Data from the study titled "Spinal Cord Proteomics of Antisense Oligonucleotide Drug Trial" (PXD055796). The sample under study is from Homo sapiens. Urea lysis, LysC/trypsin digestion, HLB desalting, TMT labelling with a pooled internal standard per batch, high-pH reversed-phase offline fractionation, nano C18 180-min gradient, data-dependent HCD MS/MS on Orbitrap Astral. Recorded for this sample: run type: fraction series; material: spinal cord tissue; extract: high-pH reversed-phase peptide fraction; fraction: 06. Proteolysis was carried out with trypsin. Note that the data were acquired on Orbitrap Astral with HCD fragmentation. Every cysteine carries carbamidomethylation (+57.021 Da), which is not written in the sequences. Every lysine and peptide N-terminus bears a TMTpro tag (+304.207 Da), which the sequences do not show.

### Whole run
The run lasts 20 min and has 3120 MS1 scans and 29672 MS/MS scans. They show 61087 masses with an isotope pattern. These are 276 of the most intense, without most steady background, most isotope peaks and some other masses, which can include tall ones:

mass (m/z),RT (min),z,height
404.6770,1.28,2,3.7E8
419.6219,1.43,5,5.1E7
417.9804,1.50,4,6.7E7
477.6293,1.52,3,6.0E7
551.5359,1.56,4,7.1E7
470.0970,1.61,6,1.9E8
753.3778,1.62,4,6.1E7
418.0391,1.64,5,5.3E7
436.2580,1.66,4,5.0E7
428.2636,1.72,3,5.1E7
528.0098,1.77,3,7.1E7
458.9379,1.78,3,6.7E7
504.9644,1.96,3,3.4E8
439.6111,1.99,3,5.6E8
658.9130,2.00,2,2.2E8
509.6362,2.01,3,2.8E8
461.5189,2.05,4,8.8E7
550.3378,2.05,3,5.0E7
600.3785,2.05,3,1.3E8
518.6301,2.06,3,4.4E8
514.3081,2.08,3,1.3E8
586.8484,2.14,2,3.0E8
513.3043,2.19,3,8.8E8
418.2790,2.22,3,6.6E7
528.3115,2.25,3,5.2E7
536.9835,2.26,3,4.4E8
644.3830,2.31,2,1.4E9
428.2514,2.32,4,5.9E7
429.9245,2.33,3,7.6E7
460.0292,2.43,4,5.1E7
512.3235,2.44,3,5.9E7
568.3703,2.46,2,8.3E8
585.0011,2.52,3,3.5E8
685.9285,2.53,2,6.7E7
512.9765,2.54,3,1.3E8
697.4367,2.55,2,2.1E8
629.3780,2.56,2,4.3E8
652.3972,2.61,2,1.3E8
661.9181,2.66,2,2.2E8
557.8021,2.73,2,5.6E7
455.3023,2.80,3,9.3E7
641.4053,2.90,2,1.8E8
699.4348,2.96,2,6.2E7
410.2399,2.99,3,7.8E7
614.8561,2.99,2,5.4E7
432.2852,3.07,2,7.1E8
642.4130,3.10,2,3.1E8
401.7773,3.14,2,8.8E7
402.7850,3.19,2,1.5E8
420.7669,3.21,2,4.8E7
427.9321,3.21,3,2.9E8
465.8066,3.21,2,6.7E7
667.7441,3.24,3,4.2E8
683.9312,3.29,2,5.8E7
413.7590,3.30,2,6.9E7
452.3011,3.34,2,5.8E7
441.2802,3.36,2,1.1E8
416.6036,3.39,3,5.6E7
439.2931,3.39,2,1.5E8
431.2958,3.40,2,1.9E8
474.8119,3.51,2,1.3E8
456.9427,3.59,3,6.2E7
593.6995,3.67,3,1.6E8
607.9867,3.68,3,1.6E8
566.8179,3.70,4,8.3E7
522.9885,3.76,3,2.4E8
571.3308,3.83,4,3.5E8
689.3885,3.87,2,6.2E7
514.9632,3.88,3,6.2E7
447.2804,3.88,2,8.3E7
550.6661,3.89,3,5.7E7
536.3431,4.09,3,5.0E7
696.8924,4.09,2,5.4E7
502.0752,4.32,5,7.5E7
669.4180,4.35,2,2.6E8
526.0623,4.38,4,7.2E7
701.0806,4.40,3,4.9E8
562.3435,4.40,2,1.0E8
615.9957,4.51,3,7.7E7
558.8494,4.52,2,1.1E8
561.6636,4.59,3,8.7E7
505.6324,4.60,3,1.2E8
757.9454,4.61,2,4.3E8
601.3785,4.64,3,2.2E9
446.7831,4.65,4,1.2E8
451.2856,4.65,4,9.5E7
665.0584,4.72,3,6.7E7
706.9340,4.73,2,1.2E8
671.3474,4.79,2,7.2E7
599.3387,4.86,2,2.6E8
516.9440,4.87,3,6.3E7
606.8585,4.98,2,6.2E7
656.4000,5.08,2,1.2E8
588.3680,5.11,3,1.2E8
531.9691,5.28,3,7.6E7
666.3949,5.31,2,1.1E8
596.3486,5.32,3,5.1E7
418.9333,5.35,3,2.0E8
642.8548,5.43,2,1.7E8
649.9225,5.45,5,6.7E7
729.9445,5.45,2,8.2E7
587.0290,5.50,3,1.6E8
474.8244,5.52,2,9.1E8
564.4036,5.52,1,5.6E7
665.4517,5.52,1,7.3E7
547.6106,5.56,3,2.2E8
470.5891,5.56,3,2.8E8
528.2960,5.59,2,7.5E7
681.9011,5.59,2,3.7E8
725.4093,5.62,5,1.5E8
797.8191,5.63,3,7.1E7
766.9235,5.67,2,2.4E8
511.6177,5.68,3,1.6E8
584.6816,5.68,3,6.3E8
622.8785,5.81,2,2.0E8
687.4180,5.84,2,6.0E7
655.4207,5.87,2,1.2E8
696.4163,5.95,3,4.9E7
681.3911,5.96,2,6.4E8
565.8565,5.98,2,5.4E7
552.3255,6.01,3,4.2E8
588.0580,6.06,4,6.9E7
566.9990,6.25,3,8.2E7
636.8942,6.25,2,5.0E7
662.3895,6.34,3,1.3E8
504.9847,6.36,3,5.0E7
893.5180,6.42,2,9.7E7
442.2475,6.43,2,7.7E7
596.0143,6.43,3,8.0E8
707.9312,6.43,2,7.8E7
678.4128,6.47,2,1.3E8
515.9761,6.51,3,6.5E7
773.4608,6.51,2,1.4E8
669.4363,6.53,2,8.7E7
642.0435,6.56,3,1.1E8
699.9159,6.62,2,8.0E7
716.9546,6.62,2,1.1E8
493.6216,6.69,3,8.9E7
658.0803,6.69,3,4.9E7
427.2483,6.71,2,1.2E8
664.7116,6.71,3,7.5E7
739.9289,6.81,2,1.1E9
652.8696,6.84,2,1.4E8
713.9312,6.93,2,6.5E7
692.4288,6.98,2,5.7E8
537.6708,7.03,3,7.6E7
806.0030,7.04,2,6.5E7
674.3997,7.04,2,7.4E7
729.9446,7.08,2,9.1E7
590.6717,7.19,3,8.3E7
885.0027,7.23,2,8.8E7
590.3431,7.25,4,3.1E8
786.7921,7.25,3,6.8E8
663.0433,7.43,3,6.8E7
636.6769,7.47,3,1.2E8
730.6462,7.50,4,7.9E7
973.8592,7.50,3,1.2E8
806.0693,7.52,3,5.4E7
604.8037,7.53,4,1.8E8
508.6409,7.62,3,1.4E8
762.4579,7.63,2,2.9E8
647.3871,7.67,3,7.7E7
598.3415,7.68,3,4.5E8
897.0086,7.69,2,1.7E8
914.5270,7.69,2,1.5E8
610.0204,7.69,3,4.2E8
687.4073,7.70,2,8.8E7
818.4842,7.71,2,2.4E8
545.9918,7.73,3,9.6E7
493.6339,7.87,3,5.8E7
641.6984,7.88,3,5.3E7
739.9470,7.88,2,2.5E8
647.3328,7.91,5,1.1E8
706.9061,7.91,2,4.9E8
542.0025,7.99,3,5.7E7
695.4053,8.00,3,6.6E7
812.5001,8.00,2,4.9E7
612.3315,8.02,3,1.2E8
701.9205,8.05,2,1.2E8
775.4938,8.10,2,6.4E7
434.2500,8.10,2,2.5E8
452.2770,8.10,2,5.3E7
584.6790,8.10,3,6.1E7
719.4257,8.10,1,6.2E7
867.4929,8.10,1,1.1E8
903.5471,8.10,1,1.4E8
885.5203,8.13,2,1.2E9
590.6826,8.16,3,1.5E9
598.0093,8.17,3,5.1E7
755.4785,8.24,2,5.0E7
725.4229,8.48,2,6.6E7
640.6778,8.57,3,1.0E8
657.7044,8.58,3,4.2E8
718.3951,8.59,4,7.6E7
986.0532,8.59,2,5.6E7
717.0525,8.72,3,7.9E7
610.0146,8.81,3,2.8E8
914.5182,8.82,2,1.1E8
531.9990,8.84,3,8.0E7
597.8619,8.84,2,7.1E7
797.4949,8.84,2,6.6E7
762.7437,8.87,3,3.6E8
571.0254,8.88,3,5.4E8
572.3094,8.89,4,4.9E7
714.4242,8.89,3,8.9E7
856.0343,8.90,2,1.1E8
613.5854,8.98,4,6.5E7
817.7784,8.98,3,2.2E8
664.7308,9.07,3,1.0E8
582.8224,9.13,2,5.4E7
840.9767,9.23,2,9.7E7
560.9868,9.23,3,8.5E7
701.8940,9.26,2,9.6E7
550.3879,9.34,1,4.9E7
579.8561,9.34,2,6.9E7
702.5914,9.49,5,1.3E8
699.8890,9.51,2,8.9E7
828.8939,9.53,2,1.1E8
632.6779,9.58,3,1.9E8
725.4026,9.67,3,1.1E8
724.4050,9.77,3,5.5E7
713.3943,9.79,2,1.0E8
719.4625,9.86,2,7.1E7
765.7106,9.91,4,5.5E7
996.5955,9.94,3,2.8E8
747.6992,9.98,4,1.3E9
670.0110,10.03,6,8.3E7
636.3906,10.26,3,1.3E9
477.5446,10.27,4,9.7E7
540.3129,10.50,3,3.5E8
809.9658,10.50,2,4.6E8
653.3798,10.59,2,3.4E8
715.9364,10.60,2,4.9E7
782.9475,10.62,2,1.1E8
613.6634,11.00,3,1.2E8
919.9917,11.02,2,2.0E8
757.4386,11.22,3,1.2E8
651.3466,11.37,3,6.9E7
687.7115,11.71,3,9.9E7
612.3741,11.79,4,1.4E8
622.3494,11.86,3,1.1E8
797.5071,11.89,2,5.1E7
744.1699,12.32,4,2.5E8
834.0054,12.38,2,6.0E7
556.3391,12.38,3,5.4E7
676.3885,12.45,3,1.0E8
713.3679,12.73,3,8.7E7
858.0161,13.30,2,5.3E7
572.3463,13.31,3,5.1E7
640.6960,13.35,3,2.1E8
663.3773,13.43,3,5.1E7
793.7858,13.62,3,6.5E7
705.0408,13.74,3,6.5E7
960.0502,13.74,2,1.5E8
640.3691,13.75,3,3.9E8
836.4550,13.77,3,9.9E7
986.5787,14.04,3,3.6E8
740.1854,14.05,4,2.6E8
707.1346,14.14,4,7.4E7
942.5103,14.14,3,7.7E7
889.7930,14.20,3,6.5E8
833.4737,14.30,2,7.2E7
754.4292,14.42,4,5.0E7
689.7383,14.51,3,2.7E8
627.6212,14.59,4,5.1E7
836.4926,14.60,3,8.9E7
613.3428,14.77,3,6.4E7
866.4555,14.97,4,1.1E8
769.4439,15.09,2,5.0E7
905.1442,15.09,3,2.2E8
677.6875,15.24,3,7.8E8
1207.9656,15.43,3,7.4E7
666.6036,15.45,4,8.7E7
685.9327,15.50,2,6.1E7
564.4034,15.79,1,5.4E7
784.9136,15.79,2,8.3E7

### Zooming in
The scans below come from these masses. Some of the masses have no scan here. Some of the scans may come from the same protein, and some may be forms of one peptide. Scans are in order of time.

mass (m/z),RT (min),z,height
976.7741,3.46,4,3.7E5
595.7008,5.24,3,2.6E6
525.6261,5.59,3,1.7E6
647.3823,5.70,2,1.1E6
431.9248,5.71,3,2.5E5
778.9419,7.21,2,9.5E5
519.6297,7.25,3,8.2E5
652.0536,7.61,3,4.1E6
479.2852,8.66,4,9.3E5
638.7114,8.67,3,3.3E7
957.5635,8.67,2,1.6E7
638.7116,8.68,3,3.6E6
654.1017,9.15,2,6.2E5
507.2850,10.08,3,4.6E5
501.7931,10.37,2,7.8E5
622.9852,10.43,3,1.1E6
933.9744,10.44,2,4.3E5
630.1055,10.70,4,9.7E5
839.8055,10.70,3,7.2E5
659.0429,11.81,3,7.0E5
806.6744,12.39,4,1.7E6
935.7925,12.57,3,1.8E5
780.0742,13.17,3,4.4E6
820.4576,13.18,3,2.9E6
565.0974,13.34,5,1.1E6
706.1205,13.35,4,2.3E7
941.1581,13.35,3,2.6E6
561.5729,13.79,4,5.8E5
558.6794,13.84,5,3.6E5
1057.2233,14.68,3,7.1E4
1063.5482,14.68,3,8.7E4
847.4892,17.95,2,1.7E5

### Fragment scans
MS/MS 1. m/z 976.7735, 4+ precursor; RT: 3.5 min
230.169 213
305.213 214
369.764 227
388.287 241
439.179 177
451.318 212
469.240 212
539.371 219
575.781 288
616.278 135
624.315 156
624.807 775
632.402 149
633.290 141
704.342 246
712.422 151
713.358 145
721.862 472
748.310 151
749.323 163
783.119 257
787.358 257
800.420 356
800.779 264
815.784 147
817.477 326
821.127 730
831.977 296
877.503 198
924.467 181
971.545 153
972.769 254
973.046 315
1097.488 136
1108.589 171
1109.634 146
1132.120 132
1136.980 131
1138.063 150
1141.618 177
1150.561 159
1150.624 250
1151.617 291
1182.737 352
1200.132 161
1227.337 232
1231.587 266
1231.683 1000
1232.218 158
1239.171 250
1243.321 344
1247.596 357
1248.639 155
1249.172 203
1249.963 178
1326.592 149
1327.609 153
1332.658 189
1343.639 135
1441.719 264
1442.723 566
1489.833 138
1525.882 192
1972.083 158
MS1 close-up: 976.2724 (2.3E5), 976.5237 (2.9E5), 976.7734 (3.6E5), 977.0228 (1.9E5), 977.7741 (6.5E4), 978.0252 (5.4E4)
Explained peaks:
451.318: y1 +K
924.467: y5
1150.561: y7 +PE
575.781: y7++
1247.596: y8 +P
624.315: y8++
1441.719: y10 +PP
539.371: b4++
632.402: b5++ +W
712.422: b6++ +C
821.127: b12+++
1489.833: b17++
1327.609: y9-NH3
1231.587: y16-NH3++
633.290: int(PPPPED)
800.420: int(HKDD)
305.213: whole tag
1442.723: y10 iso1
Match: KVIQWCTHHKDDPPPPEDDENK isolated at M+2
Estimated confidence: fair
Protein: S-phase kinase-associated protein 1 (SKP1, P63208), if the peptide is right

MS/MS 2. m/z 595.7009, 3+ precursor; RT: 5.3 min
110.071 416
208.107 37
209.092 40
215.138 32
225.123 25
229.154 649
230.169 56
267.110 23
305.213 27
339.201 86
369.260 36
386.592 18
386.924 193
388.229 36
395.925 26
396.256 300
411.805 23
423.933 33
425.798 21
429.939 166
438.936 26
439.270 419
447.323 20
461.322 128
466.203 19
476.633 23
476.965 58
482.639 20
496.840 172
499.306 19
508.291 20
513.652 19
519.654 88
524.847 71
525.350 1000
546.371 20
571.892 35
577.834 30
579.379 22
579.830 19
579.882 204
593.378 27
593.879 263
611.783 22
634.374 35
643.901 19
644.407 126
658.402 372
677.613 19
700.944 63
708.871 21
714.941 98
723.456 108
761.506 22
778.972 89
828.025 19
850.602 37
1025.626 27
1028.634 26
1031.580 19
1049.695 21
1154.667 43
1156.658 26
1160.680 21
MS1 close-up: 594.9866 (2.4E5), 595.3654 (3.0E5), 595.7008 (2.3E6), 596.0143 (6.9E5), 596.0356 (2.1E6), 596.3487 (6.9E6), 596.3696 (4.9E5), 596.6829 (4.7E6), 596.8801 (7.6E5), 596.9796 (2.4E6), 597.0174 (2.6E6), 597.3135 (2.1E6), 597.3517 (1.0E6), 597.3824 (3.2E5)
Explained peaks:
229.154: y2 +PL
369.260: b1++ +K
850.602: b2 +L
425.798: b2++
461.322: b3++ +A
496.840: b4++ +A
1049.695: b5 +G
525.350: b5++
593.879: b6++ +H
658.402: b7++ +E
714.941: b8++ +L
778.972: b9++ +Q
339.201: y3-H2O
267.110: int(HE)
110.071: imm H
305.213: whole tag
Match: KLAAGHELQPL
Estimated confidence: firm
Protein: Gap junction alpha-1 protein (GJA1, P17302)

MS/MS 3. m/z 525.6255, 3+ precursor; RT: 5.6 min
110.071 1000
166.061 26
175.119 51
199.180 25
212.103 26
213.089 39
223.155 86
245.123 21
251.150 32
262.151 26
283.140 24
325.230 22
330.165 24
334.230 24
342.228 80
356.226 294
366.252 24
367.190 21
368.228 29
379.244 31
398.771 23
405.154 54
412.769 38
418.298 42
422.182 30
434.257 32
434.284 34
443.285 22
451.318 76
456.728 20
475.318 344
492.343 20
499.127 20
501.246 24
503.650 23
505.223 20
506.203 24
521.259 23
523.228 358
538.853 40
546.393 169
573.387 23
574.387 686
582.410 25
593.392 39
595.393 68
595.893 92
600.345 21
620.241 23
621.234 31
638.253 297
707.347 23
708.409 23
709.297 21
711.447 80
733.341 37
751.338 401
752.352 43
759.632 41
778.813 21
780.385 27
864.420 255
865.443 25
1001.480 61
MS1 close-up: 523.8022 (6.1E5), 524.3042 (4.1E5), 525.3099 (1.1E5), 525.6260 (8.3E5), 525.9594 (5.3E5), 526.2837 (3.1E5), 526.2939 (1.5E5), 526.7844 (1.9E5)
Explained peaks:
175.119: y1 +R
262.151: y2 +S
422.182: y3 +C
523.228: y4 +T
638.253: y5 +D
751.338: y6 +L
864.420: y7 +I
1001.480: y8 +H
501.246: y8++
418.298: b1 +L
475.318: b2 +G
574.387: b3 +V
711.447: b4 +H
356.226: b4++
412.769: b5++ +I
245.123: y2-NH3
405.154: y3-NH3
505.223: y4-H2O
506.203: y4-NH3
620.241: y5-H2O
621.234: y5-NH3
546.393: a3
223.155: int(HI-CO)
251.150: int(HI)
330.165: int(LDT)
110.071: imm H
Match: LGVHILDTCSR
Estimated confidence: firm
Protein: Metabotropic glutamate receptor 3 (GRM3, Q14832)

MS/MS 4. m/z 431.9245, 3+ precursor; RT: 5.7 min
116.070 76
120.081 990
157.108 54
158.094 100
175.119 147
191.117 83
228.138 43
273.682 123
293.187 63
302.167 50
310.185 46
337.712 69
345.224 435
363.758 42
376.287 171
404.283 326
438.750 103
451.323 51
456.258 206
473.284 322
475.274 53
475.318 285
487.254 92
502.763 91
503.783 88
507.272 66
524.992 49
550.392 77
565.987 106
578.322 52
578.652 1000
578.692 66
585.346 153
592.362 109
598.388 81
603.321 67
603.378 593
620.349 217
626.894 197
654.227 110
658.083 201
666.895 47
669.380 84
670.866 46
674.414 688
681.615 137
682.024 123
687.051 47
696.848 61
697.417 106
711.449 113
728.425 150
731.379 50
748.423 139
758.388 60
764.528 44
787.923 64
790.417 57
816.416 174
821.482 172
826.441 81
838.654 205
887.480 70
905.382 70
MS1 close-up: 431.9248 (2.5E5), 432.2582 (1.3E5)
Explained peaks:
175.119: y1 +R
345.224: y3 +GL
473.284: y4 +Q
620.349: y5 +F
404.283: b1 +V
475.318: b2 +A
603.378: b4 +AG
674.414: b5 +A
821.482: b6 +F
157.108: y1-H2O
158.094: y1-NH3
456.258: y4-NH3
603.321: y5-NH3
302.167: y5-NH3++
731.379: y7-NH3
376.287: a1
120.081: imm F
Match: VAAGAFQGLR
Estimated confidence: firm
Protein: Leucine-rich alpha-2-glycoprotein (LRG1, P02750)

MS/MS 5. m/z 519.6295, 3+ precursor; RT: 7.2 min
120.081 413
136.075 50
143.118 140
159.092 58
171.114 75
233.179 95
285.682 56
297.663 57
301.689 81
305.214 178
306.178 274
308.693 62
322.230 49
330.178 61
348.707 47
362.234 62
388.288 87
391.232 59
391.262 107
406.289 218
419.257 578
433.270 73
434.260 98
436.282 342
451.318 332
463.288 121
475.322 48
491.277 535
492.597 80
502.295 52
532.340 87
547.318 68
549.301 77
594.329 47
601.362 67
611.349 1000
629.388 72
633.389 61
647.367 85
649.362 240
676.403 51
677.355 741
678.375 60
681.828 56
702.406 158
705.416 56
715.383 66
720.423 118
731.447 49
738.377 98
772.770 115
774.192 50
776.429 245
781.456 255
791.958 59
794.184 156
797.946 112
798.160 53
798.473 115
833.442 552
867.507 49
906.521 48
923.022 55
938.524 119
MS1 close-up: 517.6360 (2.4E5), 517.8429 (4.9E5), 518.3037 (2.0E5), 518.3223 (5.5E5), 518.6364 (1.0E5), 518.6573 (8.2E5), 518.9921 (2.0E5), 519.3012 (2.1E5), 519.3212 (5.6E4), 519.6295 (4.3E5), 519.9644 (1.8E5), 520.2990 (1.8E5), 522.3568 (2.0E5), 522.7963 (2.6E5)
Explained peaks:
451.318: y1 +K
611.349: y2 +C
306.178: y2++
781.456: y4 +GL
391.232: y4++
362.234: b1 +G
491.277: b2 +E
677.355: b3 +W
776.429: b4 +V
833.442: b5 +G
297.663: y2-NH3++
649.362: a3
143.118: int(GL-CO)
171.114: int(GL)
159.092: imm W
305.214: whole tag
Match: GEWVGLCK
Estimated confidence: firm
Protein: Small ribosomal subunit protein eS12 (RPS12, P25398)

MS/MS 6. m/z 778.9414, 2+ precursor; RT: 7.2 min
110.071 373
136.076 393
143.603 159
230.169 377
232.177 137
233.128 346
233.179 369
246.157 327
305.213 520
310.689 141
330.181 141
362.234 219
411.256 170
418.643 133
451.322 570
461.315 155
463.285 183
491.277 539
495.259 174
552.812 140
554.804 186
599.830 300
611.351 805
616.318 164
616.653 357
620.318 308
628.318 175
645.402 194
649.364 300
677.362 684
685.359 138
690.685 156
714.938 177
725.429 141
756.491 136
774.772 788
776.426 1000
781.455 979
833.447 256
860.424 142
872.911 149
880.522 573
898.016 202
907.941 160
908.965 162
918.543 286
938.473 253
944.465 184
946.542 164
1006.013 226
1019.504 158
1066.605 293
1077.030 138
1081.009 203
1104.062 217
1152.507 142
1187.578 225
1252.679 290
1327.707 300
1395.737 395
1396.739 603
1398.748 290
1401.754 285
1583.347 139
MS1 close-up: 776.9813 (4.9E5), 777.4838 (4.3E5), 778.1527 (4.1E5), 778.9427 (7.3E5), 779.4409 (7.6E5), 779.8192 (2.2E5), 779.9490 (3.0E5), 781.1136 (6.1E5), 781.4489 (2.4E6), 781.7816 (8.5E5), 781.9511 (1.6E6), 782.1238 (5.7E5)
The same neutral mass as scan 5, at another charge and at about the same time. Shared peaks include scan 5's b1, b2, b3, b4, b5, y1, y2 and y4.
Explained peaks:
451.322: y1 +K
611.351: y2 +C
781.455: y4 +GL
880.522: y5 +V
1066.605: y6 +W
362.234: b1 +G
491.277: b2 +E
677.362: b3 +W
776.426: b4 +V
833.447: b5 +G
946.542: b6 +L
463.285: a2
649.364: a3
305.213: whole tag
Match: GEWVGLCK
Estimated confidence: firm
Protein: Small ribosomal subunit protein eS12 (RPS12, P25398)

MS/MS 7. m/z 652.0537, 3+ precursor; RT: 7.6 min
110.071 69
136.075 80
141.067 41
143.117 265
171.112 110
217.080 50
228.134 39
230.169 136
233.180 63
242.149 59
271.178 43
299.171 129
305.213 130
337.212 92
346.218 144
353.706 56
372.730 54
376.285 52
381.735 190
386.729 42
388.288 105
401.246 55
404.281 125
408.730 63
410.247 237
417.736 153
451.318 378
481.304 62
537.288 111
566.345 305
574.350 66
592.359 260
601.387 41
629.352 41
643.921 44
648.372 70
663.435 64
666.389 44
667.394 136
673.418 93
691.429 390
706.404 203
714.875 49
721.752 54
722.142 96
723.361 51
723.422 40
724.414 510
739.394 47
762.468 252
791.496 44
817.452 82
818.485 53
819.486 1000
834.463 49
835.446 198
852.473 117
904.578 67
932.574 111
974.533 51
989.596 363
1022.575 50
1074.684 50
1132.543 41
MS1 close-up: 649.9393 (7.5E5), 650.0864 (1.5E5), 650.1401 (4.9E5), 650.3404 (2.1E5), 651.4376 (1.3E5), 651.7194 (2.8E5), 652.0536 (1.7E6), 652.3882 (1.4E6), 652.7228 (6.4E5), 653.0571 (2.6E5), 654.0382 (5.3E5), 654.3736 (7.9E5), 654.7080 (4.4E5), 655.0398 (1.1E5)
Explained peaks:
451.318: y1 +K
566.345: y2 +D
667.394: y3 +T
724.414: y4 +G
852.473: y5 +Q
1022.575: y7 +GI
404.281: b1 +V
592.359: b3 +ST
691.429: b4 +V
762.468: b5 +A
819.486: b6 +G
932.574: b7 +I
989.596: b8 +G
706.404: y4-H2O
353.706: y4-H2O++
834.463: y5-H2O
835.446: y5-NH3
417.736: y5-H2O++
723.422: y12-H2O++
574.350: b3-H2O
673.418: b4-H2O
376.285: a1
663.435: a4
791.496: a6
904.578: a7
143.117: int(VA-CO)
171.112: int(VA)
217.080: int(TD)
228.134: int(VAG)
242.149: int(IQ)
299.171: int(GIQ)
305.213: whole tag
Match: VSTVAGIGIQGTDK
Estimated confidence: firm
Protein: NHL repeat-containing protein 2 (NHLRC2, Q8NBF2)

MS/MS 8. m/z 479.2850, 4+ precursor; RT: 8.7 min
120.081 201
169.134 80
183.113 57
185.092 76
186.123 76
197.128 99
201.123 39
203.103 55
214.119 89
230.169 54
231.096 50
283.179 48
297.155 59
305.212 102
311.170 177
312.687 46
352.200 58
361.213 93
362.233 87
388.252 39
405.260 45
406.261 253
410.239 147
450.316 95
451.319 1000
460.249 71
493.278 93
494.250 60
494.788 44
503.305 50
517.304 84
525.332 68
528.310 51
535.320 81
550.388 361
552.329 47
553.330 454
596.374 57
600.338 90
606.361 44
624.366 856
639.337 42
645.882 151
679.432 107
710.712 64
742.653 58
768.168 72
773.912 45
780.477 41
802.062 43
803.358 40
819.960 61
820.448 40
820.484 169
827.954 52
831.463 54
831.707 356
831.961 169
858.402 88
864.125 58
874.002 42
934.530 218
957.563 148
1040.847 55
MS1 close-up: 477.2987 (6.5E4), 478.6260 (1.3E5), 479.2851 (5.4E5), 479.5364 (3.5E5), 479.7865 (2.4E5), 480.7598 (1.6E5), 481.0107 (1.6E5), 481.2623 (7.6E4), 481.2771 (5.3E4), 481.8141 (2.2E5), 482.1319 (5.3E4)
Explained peaks:
451.319: y1 +K
550.388: y2 +V
679.432: y3 +E
780.477: y4 +T
645.882: y9++
406.261: b1 +T
553.330: b2 +F
624.366: b3 +A
820.484: b5 +PV
934.530: b6 +N
535.320: b2-H2O
606.361: b3-H2O
525.332: a2
596.374: a3
957.563: prec++
169.134: int(PV-CO)
183.113: int(VT-H2O)
185.092: int(TT-H2O)
186.123: int(VN-CO)
197.128: int(PV)
201.123: int(VT)
203.103: int(TT)
214.119: int(VN)
231.096: int(TE)
311.170: int(PVN)
410.239: int(PVNV)
120.081: imm F
305.212: whole tag
Match: TFAPVNVTTEVK
Estimated confidence: firm
Protein: Elongation factor 1-alpha 1 (EEF1A1, P68104) (or a close relative)

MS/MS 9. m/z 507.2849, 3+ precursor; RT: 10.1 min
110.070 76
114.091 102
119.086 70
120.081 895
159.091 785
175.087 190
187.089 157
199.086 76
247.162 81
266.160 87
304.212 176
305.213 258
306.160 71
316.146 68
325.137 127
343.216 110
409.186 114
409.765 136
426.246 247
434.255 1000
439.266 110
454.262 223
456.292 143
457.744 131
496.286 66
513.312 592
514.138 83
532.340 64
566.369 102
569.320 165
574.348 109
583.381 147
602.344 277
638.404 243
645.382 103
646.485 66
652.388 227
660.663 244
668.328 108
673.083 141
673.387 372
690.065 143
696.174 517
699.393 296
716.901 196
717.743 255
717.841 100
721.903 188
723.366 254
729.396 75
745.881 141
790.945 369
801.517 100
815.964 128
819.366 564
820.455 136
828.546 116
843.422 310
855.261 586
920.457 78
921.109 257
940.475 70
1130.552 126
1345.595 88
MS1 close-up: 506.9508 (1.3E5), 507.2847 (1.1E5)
Explained peaks: nothing assigned
Match: unknown

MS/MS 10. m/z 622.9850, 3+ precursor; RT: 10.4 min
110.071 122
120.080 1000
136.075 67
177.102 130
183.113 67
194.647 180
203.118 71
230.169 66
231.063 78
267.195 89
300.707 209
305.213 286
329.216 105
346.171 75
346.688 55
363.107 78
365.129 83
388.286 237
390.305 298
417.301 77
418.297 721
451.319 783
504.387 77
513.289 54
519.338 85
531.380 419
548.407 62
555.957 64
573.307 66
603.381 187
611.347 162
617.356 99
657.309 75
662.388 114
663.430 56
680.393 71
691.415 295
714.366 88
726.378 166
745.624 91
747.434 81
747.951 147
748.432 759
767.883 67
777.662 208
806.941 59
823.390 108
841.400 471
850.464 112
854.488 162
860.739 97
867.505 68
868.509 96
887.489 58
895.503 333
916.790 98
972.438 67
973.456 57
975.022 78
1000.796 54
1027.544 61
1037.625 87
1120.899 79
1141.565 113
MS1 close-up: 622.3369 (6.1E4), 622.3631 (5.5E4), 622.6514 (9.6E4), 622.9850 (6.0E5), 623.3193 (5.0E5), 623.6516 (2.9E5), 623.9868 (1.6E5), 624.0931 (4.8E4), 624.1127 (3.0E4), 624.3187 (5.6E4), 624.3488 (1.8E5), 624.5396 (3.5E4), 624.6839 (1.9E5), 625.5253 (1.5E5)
Explained peaks:
451.319: y1 +K
611.347: y2 +C
726.378: y3 +D
841.400: y4 +D
972.438: y5 +M
418.297: b1 +L
531.380: b2 +I
691.415: b3 +C
748.432: b4 +G
895.503: b5 +F
1141.565: b7 +MD
823.390: y4-H2O
390.305: a1
867.505: a5
365.129: int(CGF)
120.080: imm F
305.213: whole tag
Match: LICGFMDDCK
Estimated confidence: firm
Protein: Golgi apparatus protein 1 (GLG1, Q92896)

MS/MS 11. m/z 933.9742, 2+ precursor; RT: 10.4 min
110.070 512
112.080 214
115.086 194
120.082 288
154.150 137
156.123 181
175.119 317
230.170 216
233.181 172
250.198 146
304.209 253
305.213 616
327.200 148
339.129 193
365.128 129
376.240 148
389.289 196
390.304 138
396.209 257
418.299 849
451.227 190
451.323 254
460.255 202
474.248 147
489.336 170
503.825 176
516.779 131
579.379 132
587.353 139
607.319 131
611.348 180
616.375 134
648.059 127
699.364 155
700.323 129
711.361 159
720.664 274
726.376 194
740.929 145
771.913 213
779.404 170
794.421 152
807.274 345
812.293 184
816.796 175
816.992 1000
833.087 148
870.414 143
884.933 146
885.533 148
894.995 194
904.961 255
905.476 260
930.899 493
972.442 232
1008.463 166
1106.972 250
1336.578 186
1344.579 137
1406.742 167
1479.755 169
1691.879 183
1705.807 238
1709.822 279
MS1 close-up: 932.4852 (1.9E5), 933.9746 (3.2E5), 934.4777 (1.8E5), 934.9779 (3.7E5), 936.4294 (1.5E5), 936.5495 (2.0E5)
The same neutral mass as scan 10, in a different charge state and at about the same time. The peaks in common include that scan's b1, y1, y2, y3 and y5.
Explained peaks:
451.323: y1 +K
611.348: y2 +C
726.376: y3 +D
972.442: y5 +MD
1336.578: y8 +CGF
418.299: b1 +L
390.304: a1
120.082: imm F
305.213: whole tag
Match: LICGFMDDCK
Estimated confidence: firm
Protein: Golgi apparatus protein 1 (GLG1, Q92896)

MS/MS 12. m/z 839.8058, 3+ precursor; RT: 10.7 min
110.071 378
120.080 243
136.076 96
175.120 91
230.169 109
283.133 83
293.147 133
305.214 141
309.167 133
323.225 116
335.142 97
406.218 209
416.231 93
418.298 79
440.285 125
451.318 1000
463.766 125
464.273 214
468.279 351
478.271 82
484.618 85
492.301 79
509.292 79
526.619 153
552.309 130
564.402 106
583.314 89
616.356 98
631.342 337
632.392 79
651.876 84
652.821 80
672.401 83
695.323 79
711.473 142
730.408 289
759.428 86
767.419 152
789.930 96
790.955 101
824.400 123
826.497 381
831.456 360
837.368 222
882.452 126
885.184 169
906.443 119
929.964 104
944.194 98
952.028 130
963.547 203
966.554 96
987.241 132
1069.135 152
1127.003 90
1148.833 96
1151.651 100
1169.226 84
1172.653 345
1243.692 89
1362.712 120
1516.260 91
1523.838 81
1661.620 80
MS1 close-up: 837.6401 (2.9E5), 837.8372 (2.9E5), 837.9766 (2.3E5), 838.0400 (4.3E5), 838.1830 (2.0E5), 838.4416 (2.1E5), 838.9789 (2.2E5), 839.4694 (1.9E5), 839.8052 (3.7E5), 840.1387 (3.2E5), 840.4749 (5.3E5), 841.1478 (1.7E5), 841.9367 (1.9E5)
Explained peaks:
451.318: y1 +K
564.402: y2 +I
711.473: y3 +F
826.497: y4 +D
492.301: y5++ +R[Deamidated]
468.279: b1 +Y
631.342: b2 +Y
730.408: b3 +V
831.456: b4 +T
1172.653: b7 +IID
1243.692: b8 +A
966.554: y5-NH3
552.309: y6-NH3++
440.285: a1
110.071: imm H
120.080: imm F
136.076: imm Y
305.214: whole tag
Match: YYVTIIDAPGHR[Deamidated]DFIK
Estimated confidence: good
Protein: Elongation factor 1-alpha 1 (EEF1A1, P68104) (or a close relative)

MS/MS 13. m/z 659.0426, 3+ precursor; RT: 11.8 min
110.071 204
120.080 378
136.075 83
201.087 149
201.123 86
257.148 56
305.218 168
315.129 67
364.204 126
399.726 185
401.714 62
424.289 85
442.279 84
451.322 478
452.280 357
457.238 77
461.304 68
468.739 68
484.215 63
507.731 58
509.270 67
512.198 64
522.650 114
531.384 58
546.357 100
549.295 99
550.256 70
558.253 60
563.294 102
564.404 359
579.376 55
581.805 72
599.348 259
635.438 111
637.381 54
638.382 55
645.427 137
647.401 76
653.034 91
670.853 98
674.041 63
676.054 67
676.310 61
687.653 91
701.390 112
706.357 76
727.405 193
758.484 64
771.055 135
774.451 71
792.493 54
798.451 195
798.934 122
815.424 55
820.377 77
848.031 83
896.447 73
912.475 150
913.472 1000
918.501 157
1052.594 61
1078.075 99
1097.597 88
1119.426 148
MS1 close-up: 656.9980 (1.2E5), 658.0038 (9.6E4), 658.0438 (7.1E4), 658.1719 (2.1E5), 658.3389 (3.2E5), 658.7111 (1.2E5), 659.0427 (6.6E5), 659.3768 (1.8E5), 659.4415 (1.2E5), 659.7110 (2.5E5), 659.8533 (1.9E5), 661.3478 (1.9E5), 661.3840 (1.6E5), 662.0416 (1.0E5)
Explained peaks:
451.322: y1 +K
564.404: y2 +L
635.438: y3 +A
452.280: b1 +F
599.348: b2 +F
727.405: b3 +Q
798.451: b4 +A
913.472: b5 +D
1097.597: b7 +IA
896.447: b5-NH3
424.289: a1
653.034: prec-H2O+++
201.087: int(AE)
315.129: int(QAD)
120.080: imm F
Match: FFQADIAENALK
Estimated confidence: firm
Protein: Arginine-hydroxylase NDUFAF5, mitochondrial (NDUFAF5, Q5TEU4)

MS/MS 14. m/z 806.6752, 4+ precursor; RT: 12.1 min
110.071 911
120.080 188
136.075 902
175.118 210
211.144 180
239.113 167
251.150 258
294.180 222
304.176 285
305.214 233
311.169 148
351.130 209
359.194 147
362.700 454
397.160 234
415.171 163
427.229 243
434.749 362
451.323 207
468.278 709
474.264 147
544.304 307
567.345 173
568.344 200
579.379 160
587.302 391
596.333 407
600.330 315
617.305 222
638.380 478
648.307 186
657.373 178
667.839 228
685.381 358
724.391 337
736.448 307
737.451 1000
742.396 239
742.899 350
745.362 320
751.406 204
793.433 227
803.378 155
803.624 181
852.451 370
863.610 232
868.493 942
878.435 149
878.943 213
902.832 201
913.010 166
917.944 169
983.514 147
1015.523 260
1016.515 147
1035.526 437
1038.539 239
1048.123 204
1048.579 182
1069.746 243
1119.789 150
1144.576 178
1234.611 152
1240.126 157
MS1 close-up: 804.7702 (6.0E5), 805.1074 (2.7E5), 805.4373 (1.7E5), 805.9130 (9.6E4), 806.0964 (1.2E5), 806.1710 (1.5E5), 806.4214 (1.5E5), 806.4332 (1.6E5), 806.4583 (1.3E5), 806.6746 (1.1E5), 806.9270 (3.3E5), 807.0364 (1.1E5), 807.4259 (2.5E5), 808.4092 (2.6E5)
Explained peaks:
175.118: y1 +R
587.302: y5
803.378: y7 +TD
1144.576: y10 +ELV
878.435: y15++
983.514: y17++ +PL
468.278: b1 +Y
596.333: b2 +Q
724.391: b3 +Q
852.451: b4 +Q
1015.523: b5 +Y
1016.515: b23+++
1038.539: y18-H2O++
568.344: a2
110.071: imm H
120.080: imm F
136.075: imm Y
305.214: whole tag
878.943: y15++ iso1
Match: YQQQYLQPLPLTHYELVTDAFGHR isolated at M+2
Estimated confidence: good
Protein: RNA-binding protein 15 (RBM15, Q96T37)

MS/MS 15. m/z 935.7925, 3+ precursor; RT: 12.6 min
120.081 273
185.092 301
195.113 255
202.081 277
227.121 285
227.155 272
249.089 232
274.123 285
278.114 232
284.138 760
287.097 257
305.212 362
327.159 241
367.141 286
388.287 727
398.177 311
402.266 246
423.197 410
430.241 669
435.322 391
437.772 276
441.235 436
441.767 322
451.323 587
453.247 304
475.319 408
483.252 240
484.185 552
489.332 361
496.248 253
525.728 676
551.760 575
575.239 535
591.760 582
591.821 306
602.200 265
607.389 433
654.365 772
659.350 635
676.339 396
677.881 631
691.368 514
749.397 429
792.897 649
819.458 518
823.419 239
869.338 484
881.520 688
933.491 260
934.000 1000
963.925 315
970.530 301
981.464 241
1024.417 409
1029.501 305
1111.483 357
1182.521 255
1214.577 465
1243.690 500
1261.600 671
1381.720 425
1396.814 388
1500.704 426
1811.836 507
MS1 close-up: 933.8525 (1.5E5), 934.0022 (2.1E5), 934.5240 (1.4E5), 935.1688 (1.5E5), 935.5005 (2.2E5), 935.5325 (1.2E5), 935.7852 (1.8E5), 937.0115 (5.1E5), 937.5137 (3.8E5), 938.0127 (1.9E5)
Explained peaks:
451.323: y1 +K
881.520: y4 +PWF
1381.720: y9
691.368: y9++
749.397: b4
1182.521: b8
120.081: imm F
Match: SGWNGDNM[Oxidation]LEPSANMPWFK
Estimated confidence: fair
Protein: Elongation factor 1-alpha 1 (EEF1A1, P68104) (or a close relative), if the peptide is right

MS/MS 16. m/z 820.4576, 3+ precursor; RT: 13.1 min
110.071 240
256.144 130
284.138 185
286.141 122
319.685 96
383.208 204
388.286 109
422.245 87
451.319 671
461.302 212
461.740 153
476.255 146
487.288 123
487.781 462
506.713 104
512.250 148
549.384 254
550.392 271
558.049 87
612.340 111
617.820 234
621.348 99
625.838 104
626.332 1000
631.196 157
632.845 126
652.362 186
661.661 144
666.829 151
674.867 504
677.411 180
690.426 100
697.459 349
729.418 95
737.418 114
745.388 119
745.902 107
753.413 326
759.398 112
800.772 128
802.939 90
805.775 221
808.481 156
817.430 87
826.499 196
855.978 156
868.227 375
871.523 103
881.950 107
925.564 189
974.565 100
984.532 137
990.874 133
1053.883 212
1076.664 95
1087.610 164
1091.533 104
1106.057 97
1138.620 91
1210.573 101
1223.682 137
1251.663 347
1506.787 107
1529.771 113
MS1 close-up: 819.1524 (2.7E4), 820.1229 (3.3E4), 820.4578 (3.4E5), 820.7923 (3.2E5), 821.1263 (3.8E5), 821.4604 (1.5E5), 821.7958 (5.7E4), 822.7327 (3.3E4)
Explained peaks:
451.319: y1 +K
550.392: y2 +V
697.459: y3 +F
826.499: y4 +E
925.564: y5 +V
974.565: b6
487.781: b6++
1251.663: b8 +YN
626.332: b8++
674.867: b9++ +P
817.430: b11++ +WV
881.950: b12++ +E
808.481: y4-H2O
729.418: b4-NH3
617.820: b8-NH3++
759.398: b10-NH3++
256.144: int(PW-CO)
284.138: int(PW)
286.141: int(LDG)
383.208: int(PWV)
512.250: int(PWVE)
Match: RLDGIDYNPWVEFVK
Estimated confidence: firm
Protein: Kynurenine--oxoglutarate transaminase 1 (KYAT1, Q16773)

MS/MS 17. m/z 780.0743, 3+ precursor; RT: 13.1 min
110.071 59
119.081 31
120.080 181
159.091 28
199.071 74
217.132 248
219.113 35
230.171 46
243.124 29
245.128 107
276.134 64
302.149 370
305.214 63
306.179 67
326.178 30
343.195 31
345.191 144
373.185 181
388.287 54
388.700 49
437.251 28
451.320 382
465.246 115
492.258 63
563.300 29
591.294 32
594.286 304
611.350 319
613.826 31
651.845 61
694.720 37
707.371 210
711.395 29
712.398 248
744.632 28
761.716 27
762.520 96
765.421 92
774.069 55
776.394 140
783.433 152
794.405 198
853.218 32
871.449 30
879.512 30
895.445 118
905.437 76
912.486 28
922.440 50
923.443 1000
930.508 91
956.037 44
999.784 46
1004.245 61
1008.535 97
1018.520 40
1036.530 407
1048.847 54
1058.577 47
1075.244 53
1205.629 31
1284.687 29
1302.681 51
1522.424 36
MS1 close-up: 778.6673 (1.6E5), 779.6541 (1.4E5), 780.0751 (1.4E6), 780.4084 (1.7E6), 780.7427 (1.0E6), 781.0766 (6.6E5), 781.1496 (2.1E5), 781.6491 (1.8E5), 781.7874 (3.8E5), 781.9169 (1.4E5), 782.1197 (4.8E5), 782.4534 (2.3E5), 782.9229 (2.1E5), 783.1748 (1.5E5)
Explained peaks:
451.320: y1 +K
611.350: y2 +C
306.179: y2++
712.398: y3 +T
783.433: y4 +A
930.508: y5 +F
1205.629: y8 +FGA
1302.681: y9 +P
651.845: y9++
465.246: b1 +C
594.286: b2 +E
707.371: b3 +L
794.405: b4 +S
923.443: b5 +E
1036.530: b6 +I
765.421: y4-H2O
912.486: y5-H2O
1284.687: y9-H2O
776.394: b4-H2O
905.437: b5-H2O
1018.520: b6-H2O
437.251: a1
895.445: a5
1008.535: a6
774.069: prec-H2O+++
217.132: int(PF-CO)
219.113: int(AF)
245.128: int(PF)
276.134: int(FGA)
302.149: int(PFG)
373.185: int(PFGA)
591.294: int(PFGAFA)
120.080: imm F
305.214: whole tag
Match: CELSEIPFGAFATCK
Estimated confidence: firm
Protein: E3 ubiquitin-protein ligase LRSAM1 (LRSAM1, Q6UWE0)

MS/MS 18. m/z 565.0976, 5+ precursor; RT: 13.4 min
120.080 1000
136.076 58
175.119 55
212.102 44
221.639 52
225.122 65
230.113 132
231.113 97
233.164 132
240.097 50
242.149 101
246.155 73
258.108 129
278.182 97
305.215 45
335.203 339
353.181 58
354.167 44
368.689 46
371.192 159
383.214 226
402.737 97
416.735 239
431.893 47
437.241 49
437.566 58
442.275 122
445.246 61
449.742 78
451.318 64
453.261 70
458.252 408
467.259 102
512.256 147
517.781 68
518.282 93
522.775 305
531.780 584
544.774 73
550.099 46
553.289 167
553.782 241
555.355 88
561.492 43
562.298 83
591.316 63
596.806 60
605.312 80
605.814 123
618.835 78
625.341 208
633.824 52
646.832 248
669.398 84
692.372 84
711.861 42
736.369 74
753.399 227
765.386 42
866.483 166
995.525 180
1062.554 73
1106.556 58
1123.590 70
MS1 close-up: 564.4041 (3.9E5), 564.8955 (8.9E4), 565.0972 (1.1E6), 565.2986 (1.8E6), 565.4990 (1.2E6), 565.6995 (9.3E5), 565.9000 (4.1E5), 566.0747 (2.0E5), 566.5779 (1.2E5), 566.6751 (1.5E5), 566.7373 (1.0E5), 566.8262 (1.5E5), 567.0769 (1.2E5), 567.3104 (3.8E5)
Explained peaks:
175.119: y1 +R
246.155: y2 +A
383.214: y3 +H
512.256: y4 +E
625.341: y5 +L
753.399: y6 +Q
866.483: y7 +L
995.525: y8 +E
1123.590: y9 +Q
562.298: y9++
618.835: y10++ +L
692.372: y11++ +F
442.275: b1 +H
221.639: b1++
555.355: b2 +L
278.182: b2++
669.398: b3 +N
335.203: b3++
416.735: b4++ +Y
467.259: b5++ +T
1062.554: b6 +E
531.780: b6++
605.312: b7++ +F
736.369: y6-NH3
368.689: y6-NH3++
1106.556: y9-NH3
553.289: y9-H2O++
553.782: y9-NH3++
458.252: b5-H2O++
522.775: b6-H2O++
596.806: b7-NH3++
646.832: b8-H2O++
561.492: prec-H2O^5
212.102: int(TQ-H2O)
230.113: int(TQ)
240.097: int(QE-H2O)
242.149: int(LQ)
258.108: int(QE)
353.181: int(LQE-H2O)
371.192: int(LQE)
120.080: imm F
136.076: imm Y
305.215: whole tag
Match: HLNYTEFTQFLQELQLEHAR
Estimated confidence: firm
Protein: Electrogenic aspartate/glutamate antiporter SLC25A12, mitochondrial (SLC25A12, O75746)

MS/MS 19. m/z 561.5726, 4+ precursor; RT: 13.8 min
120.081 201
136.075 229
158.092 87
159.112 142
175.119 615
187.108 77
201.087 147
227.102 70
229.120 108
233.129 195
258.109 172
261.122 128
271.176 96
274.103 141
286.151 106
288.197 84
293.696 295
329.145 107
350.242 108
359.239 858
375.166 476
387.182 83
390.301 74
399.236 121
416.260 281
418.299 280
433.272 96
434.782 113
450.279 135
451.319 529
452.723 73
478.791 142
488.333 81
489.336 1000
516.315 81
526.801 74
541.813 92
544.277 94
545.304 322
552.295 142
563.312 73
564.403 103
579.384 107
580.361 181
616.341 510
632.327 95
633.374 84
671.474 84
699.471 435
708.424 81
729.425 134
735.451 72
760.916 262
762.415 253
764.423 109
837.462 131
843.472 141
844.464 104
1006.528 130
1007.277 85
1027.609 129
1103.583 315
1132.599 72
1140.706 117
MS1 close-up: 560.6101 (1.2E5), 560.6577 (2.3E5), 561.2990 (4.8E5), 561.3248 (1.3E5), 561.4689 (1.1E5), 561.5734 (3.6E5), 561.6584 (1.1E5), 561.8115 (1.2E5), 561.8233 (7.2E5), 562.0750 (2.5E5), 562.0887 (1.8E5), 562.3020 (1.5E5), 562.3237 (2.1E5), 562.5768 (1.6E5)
Explained peaks:
175.119: y1 +R
416.260: y3 +LQ
545.304: y4 +E
616.341: y5 +A
729.425: y6 +L
843.472: y7 +N
1006.528: y8 +Y
1103.583: y9 +P
552.295: y9++
418.299: b1 +I
489.336: b2 +A
699.471: b4 +PL
1027.609: b8
158.092: y1-NH3
286.151: y2-NH3
399.236: y3-NH3
390.301: a1
671.474: a4
201.087: int(AE)
233.129: int(PY-CO)
258.109: int(AEG)
261.122: int(PY)
329.145: int(AEGA)
375.166: int(PYN)
136.075: imm Y
Match: IAPLAEGALPYNLAELQR
Estimated confidence: firm
Protein: Electrogenic aspartate/glutamate antiporter SLC25A12, mitochondrial (SLC25A12, O75746)

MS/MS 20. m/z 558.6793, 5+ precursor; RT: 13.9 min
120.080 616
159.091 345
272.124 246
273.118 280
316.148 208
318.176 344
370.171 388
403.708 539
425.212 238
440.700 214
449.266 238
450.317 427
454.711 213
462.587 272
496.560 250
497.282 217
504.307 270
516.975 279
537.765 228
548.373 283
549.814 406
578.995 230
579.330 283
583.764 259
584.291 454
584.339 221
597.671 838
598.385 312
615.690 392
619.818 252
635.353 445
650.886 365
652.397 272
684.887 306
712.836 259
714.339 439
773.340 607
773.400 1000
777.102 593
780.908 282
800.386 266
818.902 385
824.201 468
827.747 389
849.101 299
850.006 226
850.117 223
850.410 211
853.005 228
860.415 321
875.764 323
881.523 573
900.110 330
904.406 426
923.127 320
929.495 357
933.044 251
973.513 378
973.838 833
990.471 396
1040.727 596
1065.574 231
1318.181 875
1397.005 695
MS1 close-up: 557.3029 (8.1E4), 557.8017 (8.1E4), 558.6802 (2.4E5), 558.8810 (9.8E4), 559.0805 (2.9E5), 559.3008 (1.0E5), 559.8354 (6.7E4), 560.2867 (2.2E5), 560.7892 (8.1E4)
Explained peaks:
598.385: y2 +FK
881.523: y4 +PW
449.266: b2 +SG
635.353: b3 +W
904.406: b6-NH3
120.080: imm F
159.091: imm W
Match: SGWNGDNMLEPSANMPWFK
Estimated confidence: tentative
Protein: Elongation factor 1-alpha 1 (EEF1A1, P68104) (or a close relative), if the peptide is right

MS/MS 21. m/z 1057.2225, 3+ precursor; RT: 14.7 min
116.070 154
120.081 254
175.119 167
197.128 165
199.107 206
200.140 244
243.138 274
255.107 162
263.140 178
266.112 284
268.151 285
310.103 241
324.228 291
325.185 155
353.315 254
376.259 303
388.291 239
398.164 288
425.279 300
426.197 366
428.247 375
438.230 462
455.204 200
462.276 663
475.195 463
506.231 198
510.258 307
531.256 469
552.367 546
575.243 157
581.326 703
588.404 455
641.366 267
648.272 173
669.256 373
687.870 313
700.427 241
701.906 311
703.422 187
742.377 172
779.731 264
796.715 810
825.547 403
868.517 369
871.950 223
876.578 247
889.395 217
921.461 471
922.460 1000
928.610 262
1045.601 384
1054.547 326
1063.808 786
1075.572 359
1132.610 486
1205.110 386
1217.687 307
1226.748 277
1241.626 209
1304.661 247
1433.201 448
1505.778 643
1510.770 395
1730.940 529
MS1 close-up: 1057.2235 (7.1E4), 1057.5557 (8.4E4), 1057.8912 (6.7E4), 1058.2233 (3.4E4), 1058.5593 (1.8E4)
Explained peaks:
552.367: y2 +TK
1054.547: y6
922.460: b6
1132.610: b8 +PL
Match: ALSEGCPLLEQLNISWCDQVTK
Estimated confidence: tentative
Protein: F-box/LRR-repeat protein 20 (FBXL20, Q96IG2), if the peptide is right

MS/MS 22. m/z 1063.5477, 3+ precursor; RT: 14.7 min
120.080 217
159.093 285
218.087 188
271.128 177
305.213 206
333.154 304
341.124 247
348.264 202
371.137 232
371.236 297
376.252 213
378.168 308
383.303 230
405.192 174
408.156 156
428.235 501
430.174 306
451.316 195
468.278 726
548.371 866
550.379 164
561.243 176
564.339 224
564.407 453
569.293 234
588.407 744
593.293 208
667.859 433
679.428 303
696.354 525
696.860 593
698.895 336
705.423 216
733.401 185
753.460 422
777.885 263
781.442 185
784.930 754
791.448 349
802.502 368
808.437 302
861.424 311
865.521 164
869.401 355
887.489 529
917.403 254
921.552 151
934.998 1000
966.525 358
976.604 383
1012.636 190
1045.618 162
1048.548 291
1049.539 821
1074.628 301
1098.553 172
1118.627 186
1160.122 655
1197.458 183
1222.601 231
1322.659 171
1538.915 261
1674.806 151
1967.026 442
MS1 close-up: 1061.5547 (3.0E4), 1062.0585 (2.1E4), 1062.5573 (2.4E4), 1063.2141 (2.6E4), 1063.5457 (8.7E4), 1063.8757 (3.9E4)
Explained peaks:
451.316: y1 +K
564.407: y2 +L
679.428: y3 +D
921.552: y5 +EL
468.278: b1 +Y
781.442: b4 +LAE
1098.553: b6 +WM
696.354: b9++ +VHG
777.885: b10++ +Y
159.093: imm W
305.213: whole tag
696.860: b9++ iso1
Match: YLAEWMVHGYPSEN[Deamidated]VWELDLK
Estimated confidence: good
Protein: Pyruvate dehydrogenase phosphatase regulatory subunit, mitochondrial (PDPR, Q8NCN5)

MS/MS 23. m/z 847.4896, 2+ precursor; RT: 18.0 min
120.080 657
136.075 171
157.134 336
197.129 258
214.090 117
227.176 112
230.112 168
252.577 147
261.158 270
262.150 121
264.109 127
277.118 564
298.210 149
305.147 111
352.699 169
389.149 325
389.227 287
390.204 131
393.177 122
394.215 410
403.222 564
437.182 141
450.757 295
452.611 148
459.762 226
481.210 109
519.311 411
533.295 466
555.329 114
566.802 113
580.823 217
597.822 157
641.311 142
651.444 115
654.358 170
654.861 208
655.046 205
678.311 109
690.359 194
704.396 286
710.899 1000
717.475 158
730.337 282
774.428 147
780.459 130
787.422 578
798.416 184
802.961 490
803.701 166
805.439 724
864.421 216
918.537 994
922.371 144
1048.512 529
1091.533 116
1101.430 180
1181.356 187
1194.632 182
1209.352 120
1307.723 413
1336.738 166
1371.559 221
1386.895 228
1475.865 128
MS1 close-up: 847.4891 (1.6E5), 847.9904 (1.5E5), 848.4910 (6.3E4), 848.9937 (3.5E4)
Explained peaks:
519.311: b2 +VD
704.396: b4 +QG
805.439: b5 +T
918.537: b6 +L
1194.632: b8 +FE
1307.723: b9 +L
787.422: b5-H2O
390.204: int(LFE)
120.080: imm F
Match: VDQGTLFELILAA
Estimated confidence: firm
Protein: S-phase kinase-associated protein 1 (SKP1, P63208)

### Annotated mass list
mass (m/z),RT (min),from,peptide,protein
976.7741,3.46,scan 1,KVIQWCTHHKDDPPPPEDDENK isolated at M+2 (uncertain),"SKP1, if the peptide is right"
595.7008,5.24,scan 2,KLAAGHELQPL,GJA1
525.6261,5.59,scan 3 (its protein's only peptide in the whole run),LGVHILDTCSR,GRM3 (rests on one peptide)
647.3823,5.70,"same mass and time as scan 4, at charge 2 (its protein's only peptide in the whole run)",VAAGAFQGLR,LRG1 (rests on one peptide)
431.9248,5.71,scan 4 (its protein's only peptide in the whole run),VAAGAFQGLR,LRG1 (rests on one peptide)
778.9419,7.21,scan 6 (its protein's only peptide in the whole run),GEWVGLCK,RPS12 (rests on one peptide)
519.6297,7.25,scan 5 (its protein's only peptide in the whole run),GEWVGLCK,RPS12 (rests on one peptide)
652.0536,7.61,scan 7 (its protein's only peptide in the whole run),VSTVAGIGIQGTDK,NHLRC2 (rests on one peptide)
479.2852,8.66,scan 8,TFAPVNVTTEVK,EEF1A1 (or a close relative)
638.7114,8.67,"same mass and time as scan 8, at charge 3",TFAPVNVTTEVK,EEF1A1 (or a close relative)
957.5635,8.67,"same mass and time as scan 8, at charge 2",TFAPVNVTTEVK,EEF1A1 (or a close relative)
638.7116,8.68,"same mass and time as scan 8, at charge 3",TFAPVNVTTEVK,EEF1A1 (or a close relative)
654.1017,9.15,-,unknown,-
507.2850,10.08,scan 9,unknown,-
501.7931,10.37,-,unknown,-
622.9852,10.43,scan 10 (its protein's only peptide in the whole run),LICGFMDDCK,GLG1 (rests on one peptide)
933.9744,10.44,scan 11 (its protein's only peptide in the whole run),LICGFMDDCK,GLG1 (rests on one peptide)
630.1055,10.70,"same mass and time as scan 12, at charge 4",YYVTIIDAPGHR[Deamidated]DFIK,EEF1A1 (or a close relative)
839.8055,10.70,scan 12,YYVTIIDAPGHR[Deamidated]DFIK,EEF1A1 (or a close relative)
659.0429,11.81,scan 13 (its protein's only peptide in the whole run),FFQADIAENALK,NDUFAF5 (rests on one peptide)
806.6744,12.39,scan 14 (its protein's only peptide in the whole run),YQQQYLQPLPLTHYELVTDAFGHR isolated at M+2,RBM15 (rests on one peptide)
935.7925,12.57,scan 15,SGWNGDNM[Oxidation]LEPSANMPWFK (uncertain),"EEF1A1 (or a close relative), if the peptide is right"
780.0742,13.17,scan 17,CELSEIPFGAFATCK,LRSAM1
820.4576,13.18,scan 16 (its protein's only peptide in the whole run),RLDGIDYNPWVEFVK,KYAT1 (rests on one peptide)
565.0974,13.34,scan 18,HLNYTEFTQFLQELQLEHAR,SLC25A12
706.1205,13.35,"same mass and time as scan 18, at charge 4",HLNYTEFTQFLQELQLEHAR,SLC25A12
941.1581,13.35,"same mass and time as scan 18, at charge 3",HLNYTEFTQFLQELQLEHAR,SLC25A12
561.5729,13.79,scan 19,IAPLAEGALPYNLAELQR,SLC25A12
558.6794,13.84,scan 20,SGWNGDNMLEPSANMPWFK (uncertain),"EEF1A1 (or a close relative), if the peptide is right"
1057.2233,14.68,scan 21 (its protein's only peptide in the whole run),ALSEGCPLLEQLNISWCDQVTK (uncertain),"FBXL20, if the peptide is right (rests on one peptide)"
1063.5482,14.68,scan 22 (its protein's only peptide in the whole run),YLAEWMVHGYPSEN[Deamidated]VWELDLK,PDPR (rests on one peptide)
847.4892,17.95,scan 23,VDQGTLFELILAA,SKP1

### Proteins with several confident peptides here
- Scans 8 and 12: 2 peptides of Elongation factor 1-alpha 1 (EEF1A1, P68104). These scans cover residues 85-100 and 279-290 of its 462 residues. Each could also come from a close relative. Scans 15 and 20 may belong here too.
- Scans 18 and 19: 2 peptides of Electrogenic aspartate/glutamate antiporter SLC25A12, mitochondrial (SLC25A12, O75746). These scans cover residues 144-163 and 292-309 of its 678 residues.